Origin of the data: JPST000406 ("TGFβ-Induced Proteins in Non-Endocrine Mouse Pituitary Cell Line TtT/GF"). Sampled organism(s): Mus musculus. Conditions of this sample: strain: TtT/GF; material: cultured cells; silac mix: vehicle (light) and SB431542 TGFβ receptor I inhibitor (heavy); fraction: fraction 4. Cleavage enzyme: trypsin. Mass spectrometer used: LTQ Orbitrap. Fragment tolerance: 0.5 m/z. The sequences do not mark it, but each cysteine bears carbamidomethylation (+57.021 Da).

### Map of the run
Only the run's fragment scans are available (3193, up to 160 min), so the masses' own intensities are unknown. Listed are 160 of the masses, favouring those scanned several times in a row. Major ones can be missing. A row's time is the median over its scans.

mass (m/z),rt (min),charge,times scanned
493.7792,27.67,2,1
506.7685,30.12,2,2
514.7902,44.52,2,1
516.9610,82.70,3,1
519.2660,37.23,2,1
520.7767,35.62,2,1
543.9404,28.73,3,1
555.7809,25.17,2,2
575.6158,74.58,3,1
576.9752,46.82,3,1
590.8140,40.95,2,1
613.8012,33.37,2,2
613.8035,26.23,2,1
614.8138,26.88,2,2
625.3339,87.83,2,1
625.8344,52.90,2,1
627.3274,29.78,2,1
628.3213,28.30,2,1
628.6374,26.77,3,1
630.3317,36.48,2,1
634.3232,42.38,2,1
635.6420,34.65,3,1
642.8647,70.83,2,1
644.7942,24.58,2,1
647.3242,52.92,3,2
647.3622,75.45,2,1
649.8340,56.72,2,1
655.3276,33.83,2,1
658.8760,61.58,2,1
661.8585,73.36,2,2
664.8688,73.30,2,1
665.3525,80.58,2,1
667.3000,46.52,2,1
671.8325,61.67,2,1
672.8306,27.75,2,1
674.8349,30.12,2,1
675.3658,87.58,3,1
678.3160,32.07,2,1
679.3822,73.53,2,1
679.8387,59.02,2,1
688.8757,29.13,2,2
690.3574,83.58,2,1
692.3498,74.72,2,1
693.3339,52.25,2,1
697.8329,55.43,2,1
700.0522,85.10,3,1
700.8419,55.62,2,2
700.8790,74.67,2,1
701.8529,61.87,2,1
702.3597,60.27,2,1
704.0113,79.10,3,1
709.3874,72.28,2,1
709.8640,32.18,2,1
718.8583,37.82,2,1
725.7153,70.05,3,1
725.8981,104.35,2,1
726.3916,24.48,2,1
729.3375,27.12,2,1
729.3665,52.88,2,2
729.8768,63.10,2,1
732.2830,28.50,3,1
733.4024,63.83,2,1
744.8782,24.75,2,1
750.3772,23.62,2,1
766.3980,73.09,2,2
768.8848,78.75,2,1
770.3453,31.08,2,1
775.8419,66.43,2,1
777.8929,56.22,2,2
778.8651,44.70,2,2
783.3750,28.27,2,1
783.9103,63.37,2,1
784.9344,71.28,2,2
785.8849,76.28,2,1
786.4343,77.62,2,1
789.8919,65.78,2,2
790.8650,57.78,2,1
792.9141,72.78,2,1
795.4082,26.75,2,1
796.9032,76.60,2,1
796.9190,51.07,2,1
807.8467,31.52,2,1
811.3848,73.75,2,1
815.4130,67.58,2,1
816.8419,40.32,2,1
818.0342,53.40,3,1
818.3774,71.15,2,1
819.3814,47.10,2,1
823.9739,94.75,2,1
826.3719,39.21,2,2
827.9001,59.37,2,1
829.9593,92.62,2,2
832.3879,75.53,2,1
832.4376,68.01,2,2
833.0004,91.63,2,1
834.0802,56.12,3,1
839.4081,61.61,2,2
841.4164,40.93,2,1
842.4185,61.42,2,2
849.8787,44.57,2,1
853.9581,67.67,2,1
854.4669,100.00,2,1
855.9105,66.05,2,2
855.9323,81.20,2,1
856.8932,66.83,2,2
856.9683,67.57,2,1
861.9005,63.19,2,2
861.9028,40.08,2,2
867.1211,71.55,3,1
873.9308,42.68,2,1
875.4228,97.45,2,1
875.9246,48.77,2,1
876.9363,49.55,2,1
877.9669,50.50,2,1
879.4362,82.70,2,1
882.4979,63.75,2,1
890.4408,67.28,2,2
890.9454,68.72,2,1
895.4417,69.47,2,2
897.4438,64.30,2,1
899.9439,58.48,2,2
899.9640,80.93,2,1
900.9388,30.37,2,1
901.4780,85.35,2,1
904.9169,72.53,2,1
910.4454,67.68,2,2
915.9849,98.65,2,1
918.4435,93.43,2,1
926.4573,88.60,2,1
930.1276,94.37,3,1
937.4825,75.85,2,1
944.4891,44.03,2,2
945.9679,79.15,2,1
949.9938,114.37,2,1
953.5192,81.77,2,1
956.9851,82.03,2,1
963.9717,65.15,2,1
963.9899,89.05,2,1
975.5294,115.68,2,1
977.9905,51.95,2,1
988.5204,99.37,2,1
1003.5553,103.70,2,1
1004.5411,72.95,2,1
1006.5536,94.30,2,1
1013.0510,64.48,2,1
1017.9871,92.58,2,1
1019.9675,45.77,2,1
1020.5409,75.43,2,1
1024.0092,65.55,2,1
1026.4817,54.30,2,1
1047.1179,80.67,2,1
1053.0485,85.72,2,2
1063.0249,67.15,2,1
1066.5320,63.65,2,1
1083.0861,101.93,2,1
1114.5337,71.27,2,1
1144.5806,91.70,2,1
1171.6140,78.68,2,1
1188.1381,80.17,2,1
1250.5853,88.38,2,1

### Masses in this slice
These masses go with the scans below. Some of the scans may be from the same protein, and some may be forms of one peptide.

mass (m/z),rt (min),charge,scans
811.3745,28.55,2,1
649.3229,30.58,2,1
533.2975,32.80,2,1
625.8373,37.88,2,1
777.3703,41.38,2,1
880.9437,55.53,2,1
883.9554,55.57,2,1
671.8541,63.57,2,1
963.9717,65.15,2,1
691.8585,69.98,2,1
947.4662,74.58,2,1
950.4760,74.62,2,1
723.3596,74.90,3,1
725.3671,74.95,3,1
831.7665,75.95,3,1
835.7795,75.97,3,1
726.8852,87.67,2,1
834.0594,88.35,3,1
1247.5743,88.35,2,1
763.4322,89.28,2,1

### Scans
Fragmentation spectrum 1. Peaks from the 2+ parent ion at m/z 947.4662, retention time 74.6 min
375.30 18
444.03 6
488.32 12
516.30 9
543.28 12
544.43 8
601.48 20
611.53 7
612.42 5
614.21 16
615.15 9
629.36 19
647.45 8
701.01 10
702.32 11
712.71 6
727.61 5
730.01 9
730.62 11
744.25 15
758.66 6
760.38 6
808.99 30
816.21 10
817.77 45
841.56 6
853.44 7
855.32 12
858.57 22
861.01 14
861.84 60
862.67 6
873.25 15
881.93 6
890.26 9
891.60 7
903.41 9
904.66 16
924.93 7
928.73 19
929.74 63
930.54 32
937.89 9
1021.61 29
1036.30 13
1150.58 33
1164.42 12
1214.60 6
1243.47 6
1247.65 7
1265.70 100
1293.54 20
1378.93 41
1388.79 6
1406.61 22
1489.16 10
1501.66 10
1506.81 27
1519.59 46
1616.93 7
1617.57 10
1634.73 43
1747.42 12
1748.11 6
Interpreted peaks: y(3) at 375.30, y(4) at 488.32, y(5) at 601.48, y(6) at 730.62, y(7) at 858.57, y(8) at 1021.61, y(9) at 1150.58, y(10) at 1265.70, y(11) at 1378.93, y(12) at 1506.81, y(13)++ at 817.77, y(14)++ at 881.93, b(4) at 516.30, b(5) at 629.36, b(6) at 744.25, b(7) at 873.25, b(8) at 1036.30, b(9) at 1164.42, b(10) at 1293.54, b(11) at 1406.61, b(12) at 1519.59, y(7)-NH3 at 841.56, y(10)-H2O at 1247.65, y(13)-H2O++ at 808.99, b(5)-H2O at 611.53, b(7)-H2O at 855.32, b(11)-H2O at 1388.79, b(12)-H2O at 1501.66, y(13) or b(13) at 1634.73
Best match: MQQQLDEYQELLDIK
P(correct): 0.99
Source protein: Prelamin-A/C (Lmna, P48678)

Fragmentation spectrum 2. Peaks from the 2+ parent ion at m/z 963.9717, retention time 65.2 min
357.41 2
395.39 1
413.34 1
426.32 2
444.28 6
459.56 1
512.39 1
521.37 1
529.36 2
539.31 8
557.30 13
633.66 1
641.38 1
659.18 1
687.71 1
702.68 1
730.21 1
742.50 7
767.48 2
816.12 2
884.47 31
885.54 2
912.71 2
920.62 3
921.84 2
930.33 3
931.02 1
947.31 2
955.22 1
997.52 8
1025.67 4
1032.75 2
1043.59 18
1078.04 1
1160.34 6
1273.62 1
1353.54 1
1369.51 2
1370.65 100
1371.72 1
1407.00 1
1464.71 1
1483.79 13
Interpreted peaks: y(7) at 884.47, y(8) at 997.52, y(11) at 1370.65, y(12) at 1483.79, y(12)++ at 742.50, b(5) at 444.28, b(6) at 557.30, b(8) at 767.48, b(9) at 930.33, b(10) at 1043.59, b(5)-H2O at 426.32, b(6)-H2O at 539.31, b(10)-H2O at 1025.67, a(6) at 529.36, y(7) iso1 at 885.54, y(11) iso1 at 1371.72
Best match: AGDTVIPLYIPQCGECK[+6.0201]
P(correct): 0.90
Source protein: Alcohol dehydrogenase class-3 (Adh5, P28474)

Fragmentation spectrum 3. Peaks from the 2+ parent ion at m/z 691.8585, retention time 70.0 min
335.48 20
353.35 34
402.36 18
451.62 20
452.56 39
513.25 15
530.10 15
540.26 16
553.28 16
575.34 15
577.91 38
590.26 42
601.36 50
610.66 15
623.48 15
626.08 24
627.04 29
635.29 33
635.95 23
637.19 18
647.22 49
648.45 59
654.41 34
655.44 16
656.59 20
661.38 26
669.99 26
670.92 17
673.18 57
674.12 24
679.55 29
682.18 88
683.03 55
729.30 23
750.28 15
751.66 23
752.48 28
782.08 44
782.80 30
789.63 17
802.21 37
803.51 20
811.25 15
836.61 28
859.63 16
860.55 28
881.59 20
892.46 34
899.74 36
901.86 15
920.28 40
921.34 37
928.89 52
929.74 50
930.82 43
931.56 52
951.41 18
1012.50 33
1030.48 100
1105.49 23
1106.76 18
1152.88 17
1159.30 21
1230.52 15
Interpreted peaks: y(3) at 353.35, y(4) at 452.56, y(6) at 654.41, y(8) at 881.59, y(9) at 1012.50, b(6) at 601.36, b(7) at 729.30, b(8) at 860.55, b(9) at 931.56, b(10) at 1030.48, b(12) at 1230.52, y(6) iso1 at 655.44
Best match: GALEMVQMAVEAK[+6.0201]
P(correct): 0.99
Source protein: Trafficking protein particle complex subunit 3 (Trappc3, O55013)

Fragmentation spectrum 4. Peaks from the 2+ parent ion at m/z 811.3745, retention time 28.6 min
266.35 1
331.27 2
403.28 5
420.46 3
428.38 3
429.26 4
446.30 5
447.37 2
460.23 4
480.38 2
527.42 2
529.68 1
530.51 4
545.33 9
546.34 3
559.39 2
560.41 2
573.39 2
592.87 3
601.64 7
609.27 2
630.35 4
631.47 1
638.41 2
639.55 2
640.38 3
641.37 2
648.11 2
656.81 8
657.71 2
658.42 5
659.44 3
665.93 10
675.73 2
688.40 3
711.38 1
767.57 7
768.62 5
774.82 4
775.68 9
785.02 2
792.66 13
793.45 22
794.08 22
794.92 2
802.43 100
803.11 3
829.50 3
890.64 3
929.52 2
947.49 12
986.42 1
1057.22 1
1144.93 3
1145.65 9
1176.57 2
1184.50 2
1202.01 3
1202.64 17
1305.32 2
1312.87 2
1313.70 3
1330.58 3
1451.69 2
Interpreted peaks: y(3) at 429.26, y(4) at 530.51, y(5) at 601.64, y(6) at 688.40, y(7) at 775.68, y(8) at 890.64, y(9) at 947.49, y(11) at 1145.65, y(11)++ at 573.39, y(12) at 1202.64, y(13) at 1330.58, y(13)++ at 665.93, b(3) at 420.46, y(9)-H2O at 929.52, y(13)-NH3 at 1313.70, y(13)-H2O++ at 656.81, b(3)-NH3 at 403.28, b(4)-NH3 at 460.23, b(6)-NH3 at 658.42, b(8)-H2O at 829.50, precursor-H2O++ at 802.43, b(6)-NH3 iso1 at 659.44
Best match: QYQGPTGDSSATFEK[+6.0201]
P(correct): 0.99
Source protein: Neutral amino acid transporter B(0) (Slc1a5, P51912)

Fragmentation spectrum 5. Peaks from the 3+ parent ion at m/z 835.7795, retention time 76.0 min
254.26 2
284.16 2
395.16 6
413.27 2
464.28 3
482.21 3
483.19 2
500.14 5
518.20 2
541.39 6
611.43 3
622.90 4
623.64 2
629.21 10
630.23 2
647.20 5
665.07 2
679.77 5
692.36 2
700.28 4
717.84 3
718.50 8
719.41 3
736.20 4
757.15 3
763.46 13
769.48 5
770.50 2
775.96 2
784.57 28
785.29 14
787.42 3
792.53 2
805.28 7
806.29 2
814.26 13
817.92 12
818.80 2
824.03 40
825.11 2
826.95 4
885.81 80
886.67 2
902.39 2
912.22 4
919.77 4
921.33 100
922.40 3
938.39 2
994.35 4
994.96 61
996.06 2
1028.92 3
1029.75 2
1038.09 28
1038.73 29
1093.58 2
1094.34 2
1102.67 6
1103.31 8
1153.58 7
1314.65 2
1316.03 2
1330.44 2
Interpreted peaks: y(4) at 482.21, y(10)++ at 541.39, y(14)++ at 784.57, y(16)++ at 885.81, y(17)++ at 921.33, y(18)++ at 994.96, y(19)++ at 1038.09, y(20)++ at 1102.67, b(5) at 518.20, b(9) at 938.39, y(4)-H2O at 464.28, b(4)-H2O at 413.27, b(5)-H2O at 500.14, b(6)-H2O at 647.20, y(21)-H2O+++ or y(21)-NH3+++ at 763.46, b(14)-H2O++ or b(14)-NH3++ at 785.29
Best match: EATESFASDPILYR[+6.0201]PVAVALDTK[+6.0201]
P(correct): 0.99
Source protein: Pyruvate kinase PKM (Pkm, P52480)

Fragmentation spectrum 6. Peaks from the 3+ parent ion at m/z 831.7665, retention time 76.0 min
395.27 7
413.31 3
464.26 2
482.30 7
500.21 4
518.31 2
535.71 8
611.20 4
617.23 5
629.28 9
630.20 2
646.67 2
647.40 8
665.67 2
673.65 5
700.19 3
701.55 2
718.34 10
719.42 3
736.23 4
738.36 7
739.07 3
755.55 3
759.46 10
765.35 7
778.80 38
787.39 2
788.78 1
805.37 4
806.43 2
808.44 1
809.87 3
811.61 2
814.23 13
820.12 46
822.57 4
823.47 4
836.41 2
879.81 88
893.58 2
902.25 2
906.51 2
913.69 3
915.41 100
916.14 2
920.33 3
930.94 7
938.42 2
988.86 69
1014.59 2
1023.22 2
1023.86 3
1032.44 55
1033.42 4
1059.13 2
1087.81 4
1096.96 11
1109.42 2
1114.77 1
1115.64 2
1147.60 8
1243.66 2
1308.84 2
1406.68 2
Compared with scan 5, this peptide measures about 12.04 Da lighter. The peaks in common include that scan's b(9). Shifted by that mass, divided by the ion's charge: scan 5's y(14)++ to 778.80, y(16)++ to 879.81, y(18)++ to 988.86, y(19)++ to 1032.44, y(20)++ to 1096.96.
Interpreted peaks: y(9) at 913.69, y(12)++ at 673.65, y(14)++ at 778.80, y(16)++ at 879.81, y(18)++ at 988.86, y(19)++ at 1032.44, y(20)++ at 1096.96, y(21)++ at 1147.60, b(7) at 736.23, b(9) at 938.42, y(6)-NH3 at 629.28, b(4)-H2O at 413.31, b(5)-H2O at 500.21, b(6)-H2O at 647.40, b(7)-H2O at 718.34, b(8)-H2O at 805.37, b(9)-H2O at 920.33, b(13)-H2O at 1406.68, y(21)-H2O+++ or y(21)-NH3+++ at 759.46, y(17)++ or b(17)-H2O++ at 915.41, y(6)-NH3 iso1 at 630.20, b(7)-H2O iso1 at 719.42, b(8)-H2O iso1 at 806.43
Best match: EATESFASDPILYRPVAVALDTK
P(correct): 0.99
Source protein: Pyruvate kinase PKM (Pkm, P52480)

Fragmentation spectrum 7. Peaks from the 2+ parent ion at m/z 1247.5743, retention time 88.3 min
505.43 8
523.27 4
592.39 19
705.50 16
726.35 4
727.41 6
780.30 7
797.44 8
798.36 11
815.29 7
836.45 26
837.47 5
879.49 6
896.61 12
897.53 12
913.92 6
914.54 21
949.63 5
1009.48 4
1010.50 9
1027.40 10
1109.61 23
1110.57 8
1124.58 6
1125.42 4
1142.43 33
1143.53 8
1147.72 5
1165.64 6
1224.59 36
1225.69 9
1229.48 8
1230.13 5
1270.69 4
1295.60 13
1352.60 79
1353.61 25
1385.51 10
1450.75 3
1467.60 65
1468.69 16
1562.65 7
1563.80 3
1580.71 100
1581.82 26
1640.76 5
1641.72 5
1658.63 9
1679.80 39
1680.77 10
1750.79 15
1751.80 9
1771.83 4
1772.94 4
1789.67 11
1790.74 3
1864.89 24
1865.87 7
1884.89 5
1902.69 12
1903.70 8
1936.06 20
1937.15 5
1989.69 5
Interpreted peaks: y(5) at 505.43, y(6) at 592.39, y(7) at 705.50, y(8) at 836.45, y(9) at 949.63, y(10) at 1109.61, y(11) at 1224.59, y(12) at 1295.60, y(13) at 1352.60, y(14) at 1467.60, y(15) at 1580.71, y(16) at 1679.80, y(17) at 1750.79, y(18) at 1864.89, y(19) at 1936.06, y(23)++ at 1147.72, b(9) at 815.29, b(10) at 914.54, b(11) at 1027.40, b(12) at 1142.43, b(14) at 1270.69, b(15) at 1385.51, b(17) at 1658.63, b(18) at 1789.67, b(19) at 1902.69, y(14)-NH3 at 1450.75, y(15)-H2O at 1562.65, b(8)-H2O at 726.35, b(8)-NH3 at 727.41, b(9)-H2O at 797.44, b(9)-NH3 at 798.36, b(10)-H2O at 896.61, b(10)-NH3 at 897.53, b(11)-H2O at 1009.48, b(11)-NH3 at 1010.50, b(12)-H2O at 1124.58, b(17)-H2O at 1640.76, b(18)-H2O at 1771.83, b(19)-H2O at 1884.89, y(8) iso1 at 837.47, y(10) iso1 at 1110.57, b(12) iso1 at 1143.53, y(11) iso1 at 1225.69, y(13) iso1 at 1353.61, y(14) iso1 at 1468.69, y(15) iso1 at 1581.82, y(16) iso1 at 1680.77, y(17) iso1 at 1751.80, b(18)-H2O iso1 at 1772.94, b(18) iso1 at 1790.74, y(18) iso1 at 1865.87, b(19) iso1 at 1903.70, y(19) iso1 at 1937.15
Best match: AEGSDVANAVLDGADCIMLSGETAK
P(correct): 0.99
Source protein: Pyruvate kinase PKM (Pkm, P52480)

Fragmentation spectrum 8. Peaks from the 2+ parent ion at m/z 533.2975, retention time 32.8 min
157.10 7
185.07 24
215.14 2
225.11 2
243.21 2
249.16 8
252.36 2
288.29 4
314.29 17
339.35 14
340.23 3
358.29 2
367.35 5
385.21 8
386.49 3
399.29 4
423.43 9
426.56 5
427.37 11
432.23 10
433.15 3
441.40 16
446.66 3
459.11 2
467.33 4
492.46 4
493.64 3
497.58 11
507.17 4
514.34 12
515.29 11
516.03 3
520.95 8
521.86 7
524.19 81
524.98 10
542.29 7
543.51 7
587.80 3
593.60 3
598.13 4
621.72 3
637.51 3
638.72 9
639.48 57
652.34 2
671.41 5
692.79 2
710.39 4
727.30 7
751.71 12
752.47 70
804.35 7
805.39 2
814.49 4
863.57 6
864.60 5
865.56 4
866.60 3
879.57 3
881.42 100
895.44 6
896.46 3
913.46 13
Interpreted peaks: y(2) at 252.36, y(3) at 339.35, y(4) at 467.33, y(6) at 639.48, y(7) at 752.47, y(8) at 881.42, y(8)++ at 441.40, b(2) at 185.07, b(3) at 314.29, b(4) at 427.37, b(5) at 542.29, b(7) at 727.30, b(8) at 814.49, b(9) at 913.46, y(8)-H2O at 863.57, y(8)-H2O++ at 432.23, b(7)-NH3 at 710.39, b(9)-H2O at 895.44, a(2) at 157.10, a(4) at 399.29, a(5) at 514.34
Best match: ALELDGQSVK[+6.0201]
P(correct): 0.99
Source protein: E3 ubiquitin-protein ligase CHIP (Stub1, Q9WUD1)

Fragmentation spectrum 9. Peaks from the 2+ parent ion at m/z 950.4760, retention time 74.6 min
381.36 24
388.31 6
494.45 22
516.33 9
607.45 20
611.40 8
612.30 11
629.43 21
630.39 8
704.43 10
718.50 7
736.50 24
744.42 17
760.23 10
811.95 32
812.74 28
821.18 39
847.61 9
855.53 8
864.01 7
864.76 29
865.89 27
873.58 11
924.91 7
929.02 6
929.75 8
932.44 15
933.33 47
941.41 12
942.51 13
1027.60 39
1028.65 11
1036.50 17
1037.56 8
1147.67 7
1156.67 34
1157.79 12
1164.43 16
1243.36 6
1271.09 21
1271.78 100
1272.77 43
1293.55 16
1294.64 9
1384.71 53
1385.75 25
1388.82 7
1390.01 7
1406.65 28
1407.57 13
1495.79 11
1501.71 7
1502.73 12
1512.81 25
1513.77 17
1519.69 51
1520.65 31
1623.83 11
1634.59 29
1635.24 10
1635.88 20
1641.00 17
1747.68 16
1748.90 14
Against scan 1, this peptide measures about 6.02 Da heavier. Recurring here: that scan's b(5), b(6), b(7), b(8), b(9), b(10), b(11) and b(12). Shifted by that mass: that scan's y(3) to 381.36, y(4) to 494.45, y(5) to 607.45, y(6) to 736.50, y(7) to 864.76.
Interpreted peaks: y(3) at 381.36, y(4) at 494.45, y(5) at 607.45, y(6) at 736.50, y(7) at 864.76, y(8) at 1027.60, y(9) at 1156.67, y(10) at 1271.78, y(11) at 1384.71, y(12) at 1512.81, y(13) at 1641.00, y(13)++ at 821.18, b(3) at 388.31, b(4) at 516.33, b(5) at 629.43, b(6) at 744.42, b(7) at 873.58, b(8) at 1036.50, b(9) at 1164.43, b(10) at 1293.55, b(11) at 1406.65, b(12) at 1519.69, b(13) at 1634.59, b(14) at 1747.68, y(6)-H2O at 718.50, y(7)-NH3 at 847.61, y(12)-NH3 at 1495.79, y(13)-NH3 at 1623.83, y(13)-H2O++ at 811.95, b(5)-H2O at 611.40, b(5)-NH3 at 612.30, b(7)-H2O at 855.53, b(9)-NH3 at 1147.67, b(11)-H2O at 1388.82, b(12)-H2O at 1501.71, b(12)-NH3 at 1502.73, precursor-H2O++ at 941.41, b(5) iso1 at 630.39, y(8) iso1 at 1028.65, b(8) iso1 at 1037.56, y(9) iso1 at 1157.79, y(10) iso1 at 1272.77, b(10) iso1 at 1294.64, y(11) iso1 at 1385.75, b(11)-H2O iso1 at 1390.01, b(11) iso1 at 1407.57, y(12) iso1 at 1513.77, b(12) iso1 at 1520.65
Best match: MQQQLDEYQELLDIK[+6.0201]
P(correct): 0.99
Source protein: Prelamin-A/C (Lmna, P48678)

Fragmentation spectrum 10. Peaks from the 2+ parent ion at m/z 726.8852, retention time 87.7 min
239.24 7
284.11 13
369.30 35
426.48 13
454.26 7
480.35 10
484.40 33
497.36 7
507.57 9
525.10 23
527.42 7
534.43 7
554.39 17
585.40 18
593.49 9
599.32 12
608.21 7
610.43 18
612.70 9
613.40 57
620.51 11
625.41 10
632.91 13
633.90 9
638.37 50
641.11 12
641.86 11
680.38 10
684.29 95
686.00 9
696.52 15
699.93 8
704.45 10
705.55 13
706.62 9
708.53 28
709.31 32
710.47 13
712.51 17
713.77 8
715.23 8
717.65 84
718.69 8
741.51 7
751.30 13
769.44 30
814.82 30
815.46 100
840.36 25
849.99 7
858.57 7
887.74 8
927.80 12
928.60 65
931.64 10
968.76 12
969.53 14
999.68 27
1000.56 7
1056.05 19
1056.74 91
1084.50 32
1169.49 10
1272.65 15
Interpreted peaks: y(3) at 369.30, y(4) at 484.40, y(5) at 613.40, y(6) at 684.29, y(7) at 815.46, y(8) at 928.60, y(9) at 999.68, y(10) at 1056.74, y(11) at 1169.49, y(11)++ at 585.40, y(12)++ at 641.86, b(3) at 284.11, b(5) at 454.26, b(6) at 525.10, b(7) at 638.37, b(8) at 769.44, b(9) at 840.36, b(10) at 969.53, b(11) at 1084.50, b(13) at 1272.65, b(7)-H2O at 620.51, b(8)-H2O at 751.30, a(6) at 497.36, a(8) at 741.51, precursor-H2O++ at 717.65, y(9) iso1 at 1000.56
Best match: LGLLGALMAEDGMR[+6.0201]
P(correct): 0.99
Source protein: Sentrin-specific protease 3 (Senp3, Q9EP97)

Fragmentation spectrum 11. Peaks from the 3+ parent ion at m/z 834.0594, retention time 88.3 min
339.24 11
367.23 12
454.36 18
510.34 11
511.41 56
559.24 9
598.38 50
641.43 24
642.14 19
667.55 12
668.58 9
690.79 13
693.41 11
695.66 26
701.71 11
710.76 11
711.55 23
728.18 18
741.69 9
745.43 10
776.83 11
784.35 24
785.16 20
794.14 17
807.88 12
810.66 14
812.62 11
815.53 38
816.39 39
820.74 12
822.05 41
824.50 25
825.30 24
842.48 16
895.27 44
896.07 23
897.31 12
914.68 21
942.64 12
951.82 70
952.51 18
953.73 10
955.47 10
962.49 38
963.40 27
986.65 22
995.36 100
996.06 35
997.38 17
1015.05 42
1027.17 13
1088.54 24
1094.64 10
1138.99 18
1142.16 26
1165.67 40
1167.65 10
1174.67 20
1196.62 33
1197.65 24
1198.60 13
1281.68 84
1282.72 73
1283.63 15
Relative to scan 7, the neutral mass is about 6.02 Da heavier. The peaks in common include that scan's b(9) and b(10). Moved by the same mass: scan 7's y(5) to 511.41, y(6) to 598.38, y(7) to 711.55, y(8) to 842.48, y(9) to 955.47.
Interpreted peaks: y(4) at 454.36, y(5) at 511.41, y(6) at 598.38, y(7) at 711.55, y(8) at 842.48, y(9) at 955.47, y(15)++ at 794.14, b(6) at 559.24, b(9) at 815.53, b(10) at 914.68, b(18)++ at 895.27, b(19)++ at 951.82, b(20)++ at 995.36, b(22)++ at 1088.54, b(23)++ at 1138.99, b(24)++ at 1174.67, y(8)-H2O at 824.50, b(20)-H2O++ at 986.65, b(21)-H2O++ at 1015.05, b(24)-H2O++ at 1165.67, b(15)++ or y(7)-H2O at 693.41
Best match: AEGSDVANAVLDGADCIMLSGETAK[+6.0201]
P(correct): 0.90
Source protein: Pyruvate kinase PKM (Pkm, P52480)

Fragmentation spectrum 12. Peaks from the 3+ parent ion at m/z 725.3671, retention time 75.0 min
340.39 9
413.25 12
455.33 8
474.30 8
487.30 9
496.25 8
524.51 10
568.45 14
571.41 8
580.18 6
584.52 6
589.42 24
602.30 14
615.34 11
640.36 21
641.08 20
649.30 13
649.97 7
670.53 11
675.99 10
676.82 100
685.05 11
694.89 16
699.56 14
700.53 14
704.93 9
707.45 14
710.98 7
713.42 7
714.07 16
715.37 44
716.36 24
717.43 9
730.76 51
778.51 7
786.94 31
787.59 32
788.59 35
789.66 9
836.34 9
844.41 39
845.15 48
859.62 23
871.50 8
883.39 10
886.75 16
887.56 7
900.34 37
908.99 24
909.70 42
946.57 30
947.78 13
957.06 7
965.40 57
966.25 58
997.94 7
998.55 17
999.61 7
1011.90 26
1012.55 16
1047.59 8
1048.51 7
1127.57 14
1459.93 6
Interpreted peaks: y(4) at 589.42, y(5) at 717.43, y(6) at 788.59, y(7) at 859.62, y(8) at 946.57, y(9) at 1047.59, y(9)++ at 524.51, y(12)+++ at 455.33, y(13) at 1459.93, y(13)++ at 730.76, y(14)++ at 786.94, y(15)++ at 844.41, y(16)++ at 908.99, y(17)++ at 965.40, y(18)+++ at 676.82, b(4) at 487.30, b(5) at 602.30, b(6) at 715.37, b(8) at 883.39, b(9) at 998.55, b(10) at 1127.57, b(16)++ at 886.75, b(18)++ at 1011.90, y(4)-H2O at 571.41, b(13)-H2O++ at 685.05, b(6) iso1 at 716.36, y(6) iso1 at 789.66, b(9) iso1 at 999.61, y(9) iso1 at 1048.51
Best match: FPLEDIPADETSAAQWLHK[+6.0201]
P(correct): 0.99
Source protein: 1-acyl-sn-glycerol-3-phosphate acyltransferase gamma (Agpat3, Q9D517)

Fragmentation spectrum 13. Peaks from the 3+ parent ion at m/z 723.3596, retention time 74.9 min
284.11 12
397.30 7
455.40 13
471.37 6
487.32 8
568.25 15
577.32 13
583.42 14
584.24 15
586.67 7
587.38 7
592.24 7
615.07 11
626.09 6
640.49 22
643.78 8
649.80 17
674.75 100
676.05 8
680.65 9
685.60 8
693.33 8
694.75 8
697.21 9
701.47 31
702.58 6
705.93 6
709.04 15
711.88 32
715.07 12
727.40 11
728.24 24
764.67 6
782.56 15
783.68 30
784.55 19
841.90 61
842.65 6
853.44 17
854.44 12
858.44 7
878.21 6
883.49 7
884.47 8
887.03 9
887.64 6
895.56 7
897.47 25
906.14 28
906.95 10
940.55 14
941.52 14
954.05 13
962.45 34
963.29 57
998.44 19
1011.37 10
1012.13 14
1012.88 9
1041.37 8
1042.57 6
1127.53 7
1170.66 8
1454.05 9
Against scan 12, this peptide measures about 6.02 Da lighter. Shared peaks include scan 12's b(4), b(8), b(9) and b(10). Shifted by that mass: scan 12's y(4) to 583.42, y(6) to 782.56, y(7) to 853.44, y(8) to 940.55, y(9) to 1041.37.
Interpreted peaks: y(2) at 284.11, y(3) at 397.30, y(4) at 583.42, y(6) at 782.56, y(7) at 853.44, y(8) at 940.55, y(9) at 1041.37, y(10) at 1170.66, y(11)++ at 643.78, y(13)++ at 727.40, y(14)++ at 783.68, y(15)++ at 841.90, y(16)++ at 906.14, y(17)++ at 962.45, y(18)+++ at 674.75, b(4) at 487.32, b(8) at 883.49, b(9) at 998.44, b(10) at 1127.53, b(11)++ at 615.07, b(5)-H2O at 584.24, y(18)++ or b(18)++ at 1011.37, y(9) iso1 at 1042.57
Best match: FPLEDIPADETSAAQWLHK
P(correct): 0.99
Source protein: 1-acyl-sn-glycerol-3-phosphate acyltransferase gamma (Agpat3, Q9D517)

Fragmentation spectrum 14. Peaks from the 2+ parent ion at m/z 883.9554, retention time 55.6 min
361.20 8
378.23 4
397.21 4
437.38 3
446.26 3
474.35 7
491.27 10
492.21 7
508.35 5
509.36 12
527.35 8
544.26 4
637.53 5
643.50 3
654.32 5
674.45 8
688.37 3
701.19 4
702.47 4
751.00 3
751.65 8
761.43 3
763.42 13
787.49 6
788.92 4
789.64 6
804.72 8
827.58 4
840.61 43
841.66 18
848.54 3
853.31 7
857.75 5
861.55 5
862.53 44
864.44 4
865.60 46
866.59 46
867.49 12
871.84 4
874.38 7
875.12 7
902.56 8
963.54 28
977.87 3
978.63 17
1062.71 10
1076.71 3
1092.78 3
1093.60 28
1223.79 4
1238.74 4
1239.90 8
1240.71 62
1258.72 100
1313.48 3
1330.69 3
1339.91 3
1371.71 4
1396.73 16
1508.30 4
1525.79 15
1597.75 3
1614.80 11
Interpreted peaks: y(4) at 437.38, y(5) at 508.35, y(6) at 637.53, y(7) at 751.65, y(8) at 865.60, y(9) at 978.63, y(10) at 1093.60, y(11) at 1240.71, y(12) at 1339.91, y(13) at 1396.73, y(14) at 1525.79, y(14)++ at 763.42, y(15)++ at 827.58, b(5) at 527.35, b(6) at 674.45, b(8) at 902.56, b(12) at 1330.69, b(15) at 1614.80, y(8)-NH3 at 848.54, b(5)-H2O at 509.36, b(15)-NH3 at 1597.75, a(7) at 761.43, precursor-H2O++ at 875.12
Best match: IQEGVFDINNEANGIK[+6.0201]
P(correct): 0.99
Source protein: Ras-related protein Rab-2A (Rab2a, P53994)

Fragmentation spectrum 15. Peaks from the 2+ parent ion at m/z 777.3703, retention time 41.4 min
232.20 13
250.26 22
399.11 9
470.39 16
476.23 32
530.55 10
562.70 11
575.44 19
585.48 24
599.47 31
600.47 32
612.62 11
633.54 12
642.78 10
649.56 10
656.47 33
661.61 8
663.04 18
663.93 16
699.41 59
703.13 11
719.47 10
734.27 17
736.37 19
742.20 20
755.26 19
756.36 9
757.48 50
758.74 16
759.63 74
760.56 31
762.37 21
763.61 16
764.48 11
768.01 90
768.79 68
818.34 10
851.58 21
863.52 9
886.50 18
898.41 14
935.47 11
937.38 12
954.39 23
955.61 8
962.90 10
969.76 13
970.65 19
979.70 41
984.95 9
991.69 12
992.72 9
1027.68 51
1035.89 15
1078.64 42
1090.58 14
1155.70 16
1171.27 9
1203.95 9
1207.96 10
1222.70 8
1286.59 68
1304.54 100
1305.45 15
Interpreted peaks: y(2) at 250.26, y(6) at 649.56, y(7) at 736.37, y(8) at 851.58, y(9) at 979.70, y(10) at 1078.64, b(3) at 476.23, b(5) at 703.13, b(6) at 818.34, b(9) at 1090.58, b(11) at 1304.54, y(2)-H2O at 232.20, y(7)-NH3 at 719.47, b(11)-H2O at 1286.59, b(4) or y(5)-NH3 at 575.44, precursor-H2O++ at 768.01, b(11) iso1 at 1305.45
Best match: CWEVQDSGQTIPK[+6.0201]
P(correct): 0.99
Source protein: mRNA export factor (Rae1, Q8C570)

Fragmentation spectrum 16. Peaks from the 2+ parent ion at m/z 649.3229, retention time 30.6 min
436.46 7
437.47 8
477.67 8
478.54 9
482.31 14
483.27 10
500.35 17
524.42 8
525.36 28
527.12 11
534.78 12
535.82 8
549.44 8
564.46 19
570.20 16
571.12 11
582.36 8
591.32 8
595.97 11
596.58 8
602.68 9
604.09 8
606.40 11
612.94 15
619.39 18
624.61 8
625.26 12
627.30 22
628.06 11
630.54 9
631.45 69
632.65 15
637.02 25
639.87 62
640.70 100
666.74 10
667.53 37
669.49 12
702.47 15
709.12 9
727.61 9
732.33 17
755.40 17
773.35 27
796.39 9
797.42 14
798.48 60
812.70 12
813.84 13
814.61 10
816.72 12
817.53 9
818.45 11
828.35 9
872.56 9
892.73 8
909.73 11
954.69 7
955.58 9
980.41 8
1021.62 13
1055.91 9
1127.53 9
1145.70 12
Interpreted peaks: y(4) at 525.36, y(6) at 667.53, y(7) at 798.48, y(10)++ at 564.46, b(5) at 500.35, b(6) at 631.45, b(7) at 702.47, b(11) at 1145.70, b(5)-H2O at 482.31, y(10) or b(11)-H2O at 1127.53, precursor-H2O++ at 640.70
Best match: AVESLMAANEEK[+6.0201]
P(correct): 0.99
Source protein: Liprin-beta-1 (Ppfibp1, Q8C8U0)

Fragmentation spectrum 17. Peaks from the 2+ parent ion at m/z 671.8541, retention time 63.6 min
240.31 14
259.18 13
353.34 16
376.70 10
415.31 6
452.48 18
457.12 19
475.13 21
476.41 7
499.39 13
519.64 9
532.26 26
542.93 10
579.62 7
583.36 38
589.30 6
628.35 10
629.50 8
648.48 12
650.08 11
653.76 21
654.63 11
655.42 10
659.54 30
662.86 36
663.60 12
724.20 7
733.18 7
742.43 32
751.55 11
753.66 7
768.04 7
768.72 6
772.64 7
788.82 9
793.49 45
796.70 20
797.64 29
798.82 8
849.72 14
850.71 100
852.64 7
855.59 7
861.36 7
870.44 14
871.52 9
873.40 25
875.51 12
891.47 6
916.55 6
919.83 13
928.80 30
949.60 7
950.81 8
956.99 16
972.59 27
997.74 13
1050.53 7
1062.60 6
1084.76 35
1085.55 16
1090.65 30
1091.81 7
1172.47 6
Interpreted peaks: y(2) at 240.31, y(3) at 353.34, y(4) at 452.48, y(5) at 583.36, y(7) at 793.49, y(8) at 850.71, y(9) at 997.74, y(9)++ at 499.39, y(10) at 1084.76, y(10)++ at 542.93, b(2) at 259.18, b(8) at 891.47, b(5)-H2O at 532.26, b(7)-H2O at 742.43, b(9)-H2O at 972.59, precursor-H2O++ at 662.86
Best match: EESFGPIMVISK[+6.0201]
P(correct): 0.99
Source protein: Mitochondrial 10-formyltetrahydrofolate dehydrogenase (Aldh1l2, Q8K009)

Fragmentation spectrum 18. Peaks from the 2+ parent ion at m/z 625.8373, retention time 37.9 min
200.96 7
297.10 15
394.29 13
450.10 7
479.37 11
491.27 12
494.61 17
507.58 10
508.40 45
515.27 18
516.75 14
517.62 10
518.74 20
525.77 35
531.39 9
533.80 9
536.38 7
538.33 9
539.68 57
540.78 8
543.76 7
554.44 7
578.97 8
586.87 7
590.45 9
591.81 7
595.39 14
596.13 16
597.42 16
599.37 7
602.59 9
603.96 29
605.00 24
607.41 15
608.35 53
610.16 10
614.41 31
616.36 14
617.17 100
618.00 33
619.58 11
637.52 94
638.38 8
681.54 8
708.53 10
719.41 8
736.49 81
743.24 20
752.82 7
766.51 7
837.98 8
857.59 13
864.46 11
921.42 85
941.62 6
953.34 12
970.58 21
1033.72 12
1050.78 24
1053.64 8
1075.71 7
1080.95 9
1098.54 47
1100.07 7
Interpreted peaks: y(3) at 394.29, y(4) at 508.40, y(5) at 637.52, y(6) at 736.49, y(7) at 864.46, y(8) at 921.42, y(9) at 1050.78, y(9)++ at 525.77, b(2) at 200.96, b(5) at 515.27, b(6) at 614.41, b(7) at 743.24, b(8) at 857.59, b(9) at 970.58, b(10) at 1098.54, y(4)-NH3 at 491.27, y(6)-NH3 at 719.41, b(6)-NH3 at 597.42, precursor-H2O++ at 617.17, y(5) iso1 at 638.38
Best match: SLEGQVENLQK[+6.0201]
P(correct): 0.99
Source protein: Nucleoprotein TPR (Tpr, F6ZDS4)

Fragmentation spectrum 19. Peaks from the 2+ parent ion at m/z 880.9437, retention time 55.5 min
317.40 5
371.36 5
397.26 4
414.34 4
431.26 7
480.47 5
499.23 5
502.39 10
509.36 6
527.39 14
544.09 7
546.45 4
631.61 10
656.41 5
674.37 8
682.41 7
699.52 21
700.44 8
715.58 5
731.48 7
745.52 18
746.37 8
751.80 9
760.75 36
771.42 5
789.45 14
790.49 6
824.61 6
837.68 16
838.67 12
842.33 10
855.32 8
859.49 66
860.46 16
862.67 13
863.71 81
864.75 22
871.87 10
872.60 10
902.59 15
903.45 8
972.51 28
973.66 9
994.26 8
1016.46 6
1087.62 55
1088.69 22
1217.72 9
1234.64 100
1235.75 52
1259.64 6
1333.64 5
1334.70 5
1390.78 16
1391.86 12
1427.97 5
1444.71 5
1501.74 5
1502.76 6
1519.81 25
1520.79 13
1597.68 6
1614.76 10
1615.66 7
Relative to scan 14, the neutral mass is about 6.02 Da lighter. Shared peaks include that scan's b(5), b(6), b(8) and b(15). Moved by the same mass: scan 14's y(4) to 431.26, y(5) to 502.39, y(7) to 745.52, y(8) to 859.49, y(9) to 972.51.
Interpreted peaks: y(3) at 317.40, y(4) at 431.26, y(5) at 502.39, y(7) at 745.52, y(8) at 859.49, y(9) at 972.51, y(10) at 1087.62, y(11) at 1234.64, y(12) at 1333.64, y(13) at 1390.78, y(14) at 1519.81, y(14)++ at 760.75, y(15)++ at 824.61, b(3) at 371.36, b(5) at 527.39, b(6) at 674.37, b(7) at 789.45, b(8) at 902.59, b(9) at 1016.46, b(11) at 1259.64, b(13) at 1444.71, b(14) at 1501.74, b(15) at 1614.76, y(4)-NH3 at 414.34, y(11)-NH3 at 1217.72, y(14)-NH3 at 1502.76, b(5)-H2O at 509.36, b(6)-H2O at 656.41, b(7)-H2O at 771.42, precursor-H2O++ at 871.87, y(7) iso1 at 746.37, b(7) iso1 at 790.49, y(8) iso1 at 860.46, b(8) iso1 at 903.45, y(9) iso1 at 973.66, y(10) iso1 at 1088.69, y(11) iso1 at 1235.75, y(12) iso1 at 1334.70, y(13) iso1 at 1391.86, y(14) iso1 at 1520.79, b(15) iso1 at 1615.66
Best match: IQEGVFDINNEANGIK
P(correct): 0.99
Source protein: Ras-related protein Rab-2A (Rab2a, P53994)

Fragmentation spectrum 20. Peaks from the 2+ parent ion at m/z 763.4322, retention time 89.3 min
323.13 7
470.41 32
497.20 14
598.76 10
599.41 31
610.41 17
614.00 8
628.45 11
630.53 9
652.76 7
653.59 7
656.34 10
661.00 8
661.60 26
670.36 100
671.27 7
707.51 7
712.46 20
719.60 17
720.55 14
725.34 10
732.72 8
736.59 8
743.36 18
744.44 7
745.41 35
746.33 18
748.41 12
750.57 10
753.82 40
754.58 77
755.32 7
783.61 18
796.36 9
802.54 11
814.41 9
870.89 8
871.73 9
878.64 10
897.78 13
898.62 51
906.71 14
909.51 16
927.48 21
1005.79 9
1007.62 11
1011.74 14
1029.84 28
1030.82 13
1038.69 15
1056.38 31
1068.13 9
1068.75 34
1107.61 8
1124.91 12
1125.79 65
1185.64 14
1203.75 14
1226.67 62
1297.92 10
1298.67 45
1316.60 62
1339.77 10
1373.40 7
Interpreted peaks: y(3) at 323.13, y(4) at 470.41, y(5) at 599.41, y(6) at 712.46, y(7) at 783.61, y(8) at 898.62, y(9) at 1011.74, y(10) at 1068.75, y(11) at 1125.79, y(12) at 1226.67, y(12)++ at 614.00, y(13) at 1339.77, y(13)++ at 670.36, b(7) at 628.45, b(8) at 743.36, b(9) at 814.41, b(10) at 927.48, b(11) at 1056.38, b(12) at 1203.75, b(13) at 1316.60, y(11)-H2O at 1107.61, b(6)-H2O at 497.20, b(7)-H2O at 610.41, b(8)-H2O at 725.34, b(9)-H2O at 796.36, b(10)-H2O at 909.51, b(11)-H2O at 1038.69, b(12)-H2O at 1185.64, b(13)-H2O at 1298.67, precursor-H2O++ at 754.58, precursor-NH3++ at 755.32, b(8) iso1 at 744.44
Best match: SVLTGGLDALEFIGK[+6.0201]
P(correct): 0.99
Source protein: Protein Noxp20 (Fam114a1, Q9D281)

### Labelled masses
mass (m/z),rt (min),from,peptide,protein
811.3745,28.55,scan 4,QYQGPTGDSSATFEK[+6.0201],Slc1a5
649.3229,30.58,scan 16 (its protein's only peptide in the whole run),AVESLMAANEEK[+6.0201],Ppfibp1 (rests on one peptide)
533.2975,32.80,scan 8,ALELDGQSVK[+6.0201],Stub1
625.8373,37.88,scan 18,SLEGQVENLQK[+6.0201],Tpr
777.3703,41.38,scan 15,CWEVQDSGQTIPK[+6.0201],Rae1
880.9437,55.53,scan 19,IQEGVFDINNEANGIK,Rab2a
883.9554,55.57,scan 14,IQEGVFDINNEANGIK[+6.0201],Rab2a
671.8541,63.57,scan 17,EESFGPIMVISK[+6.0201],Aldh1l2
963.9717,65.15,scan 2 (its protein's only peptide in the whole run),AGDTVIPLYIPQCGECK[+6.0201],Adh5 (rests on one peptide)
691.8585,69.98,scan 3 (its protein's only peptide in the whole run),GALEMVQMAVEAK[+6.0201],Trappc3 (rests on one peptide)
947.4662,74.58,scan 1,MQQQLDEYQELLDIK,Lmna
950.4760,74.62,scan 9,MQQQLDEYQELLDIK[+6.0201],Lmna
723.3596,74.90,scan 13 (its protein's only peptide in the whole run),FPLEDIPADETSAAQWLHK,Agpat3 (rests on one peptide)
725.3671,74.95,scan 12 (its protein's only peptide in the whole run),FPLEDIPADETSAAQWLHK[+6.0201],Agpat3 (rests on one peptide)
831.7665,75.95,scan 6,EATESFASDPILYRPVAVALDTK,Pkm
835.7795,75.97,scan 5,EATESFASDPILYR[+6.0201]PVAVALDTK[+6.0201],Pkm
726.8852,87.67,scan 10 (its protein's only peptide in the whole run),LGLLGALMAEDGMR[+6.0201],Senp3 (rests on one peptide)
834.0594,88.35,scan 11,AEGSDVANAVLDGADCIMLSGETAK[+6.0201],Pkm
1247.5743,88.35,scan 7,AEGSDVANAVLDGADCIMLSGETAK,Pkm
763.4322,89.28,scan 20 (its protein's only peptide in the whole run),SVLTGGLDALEFIGK[+6.0201],Fam114a1 (rests on one peptide)

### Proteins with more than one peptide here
- Scans 5, 6, 7 and 11: 2 peptides of Pyruvate kinase PKM (Pkm, P52480). These scans cover residues 93-115 and 343-367 of its 531 residues.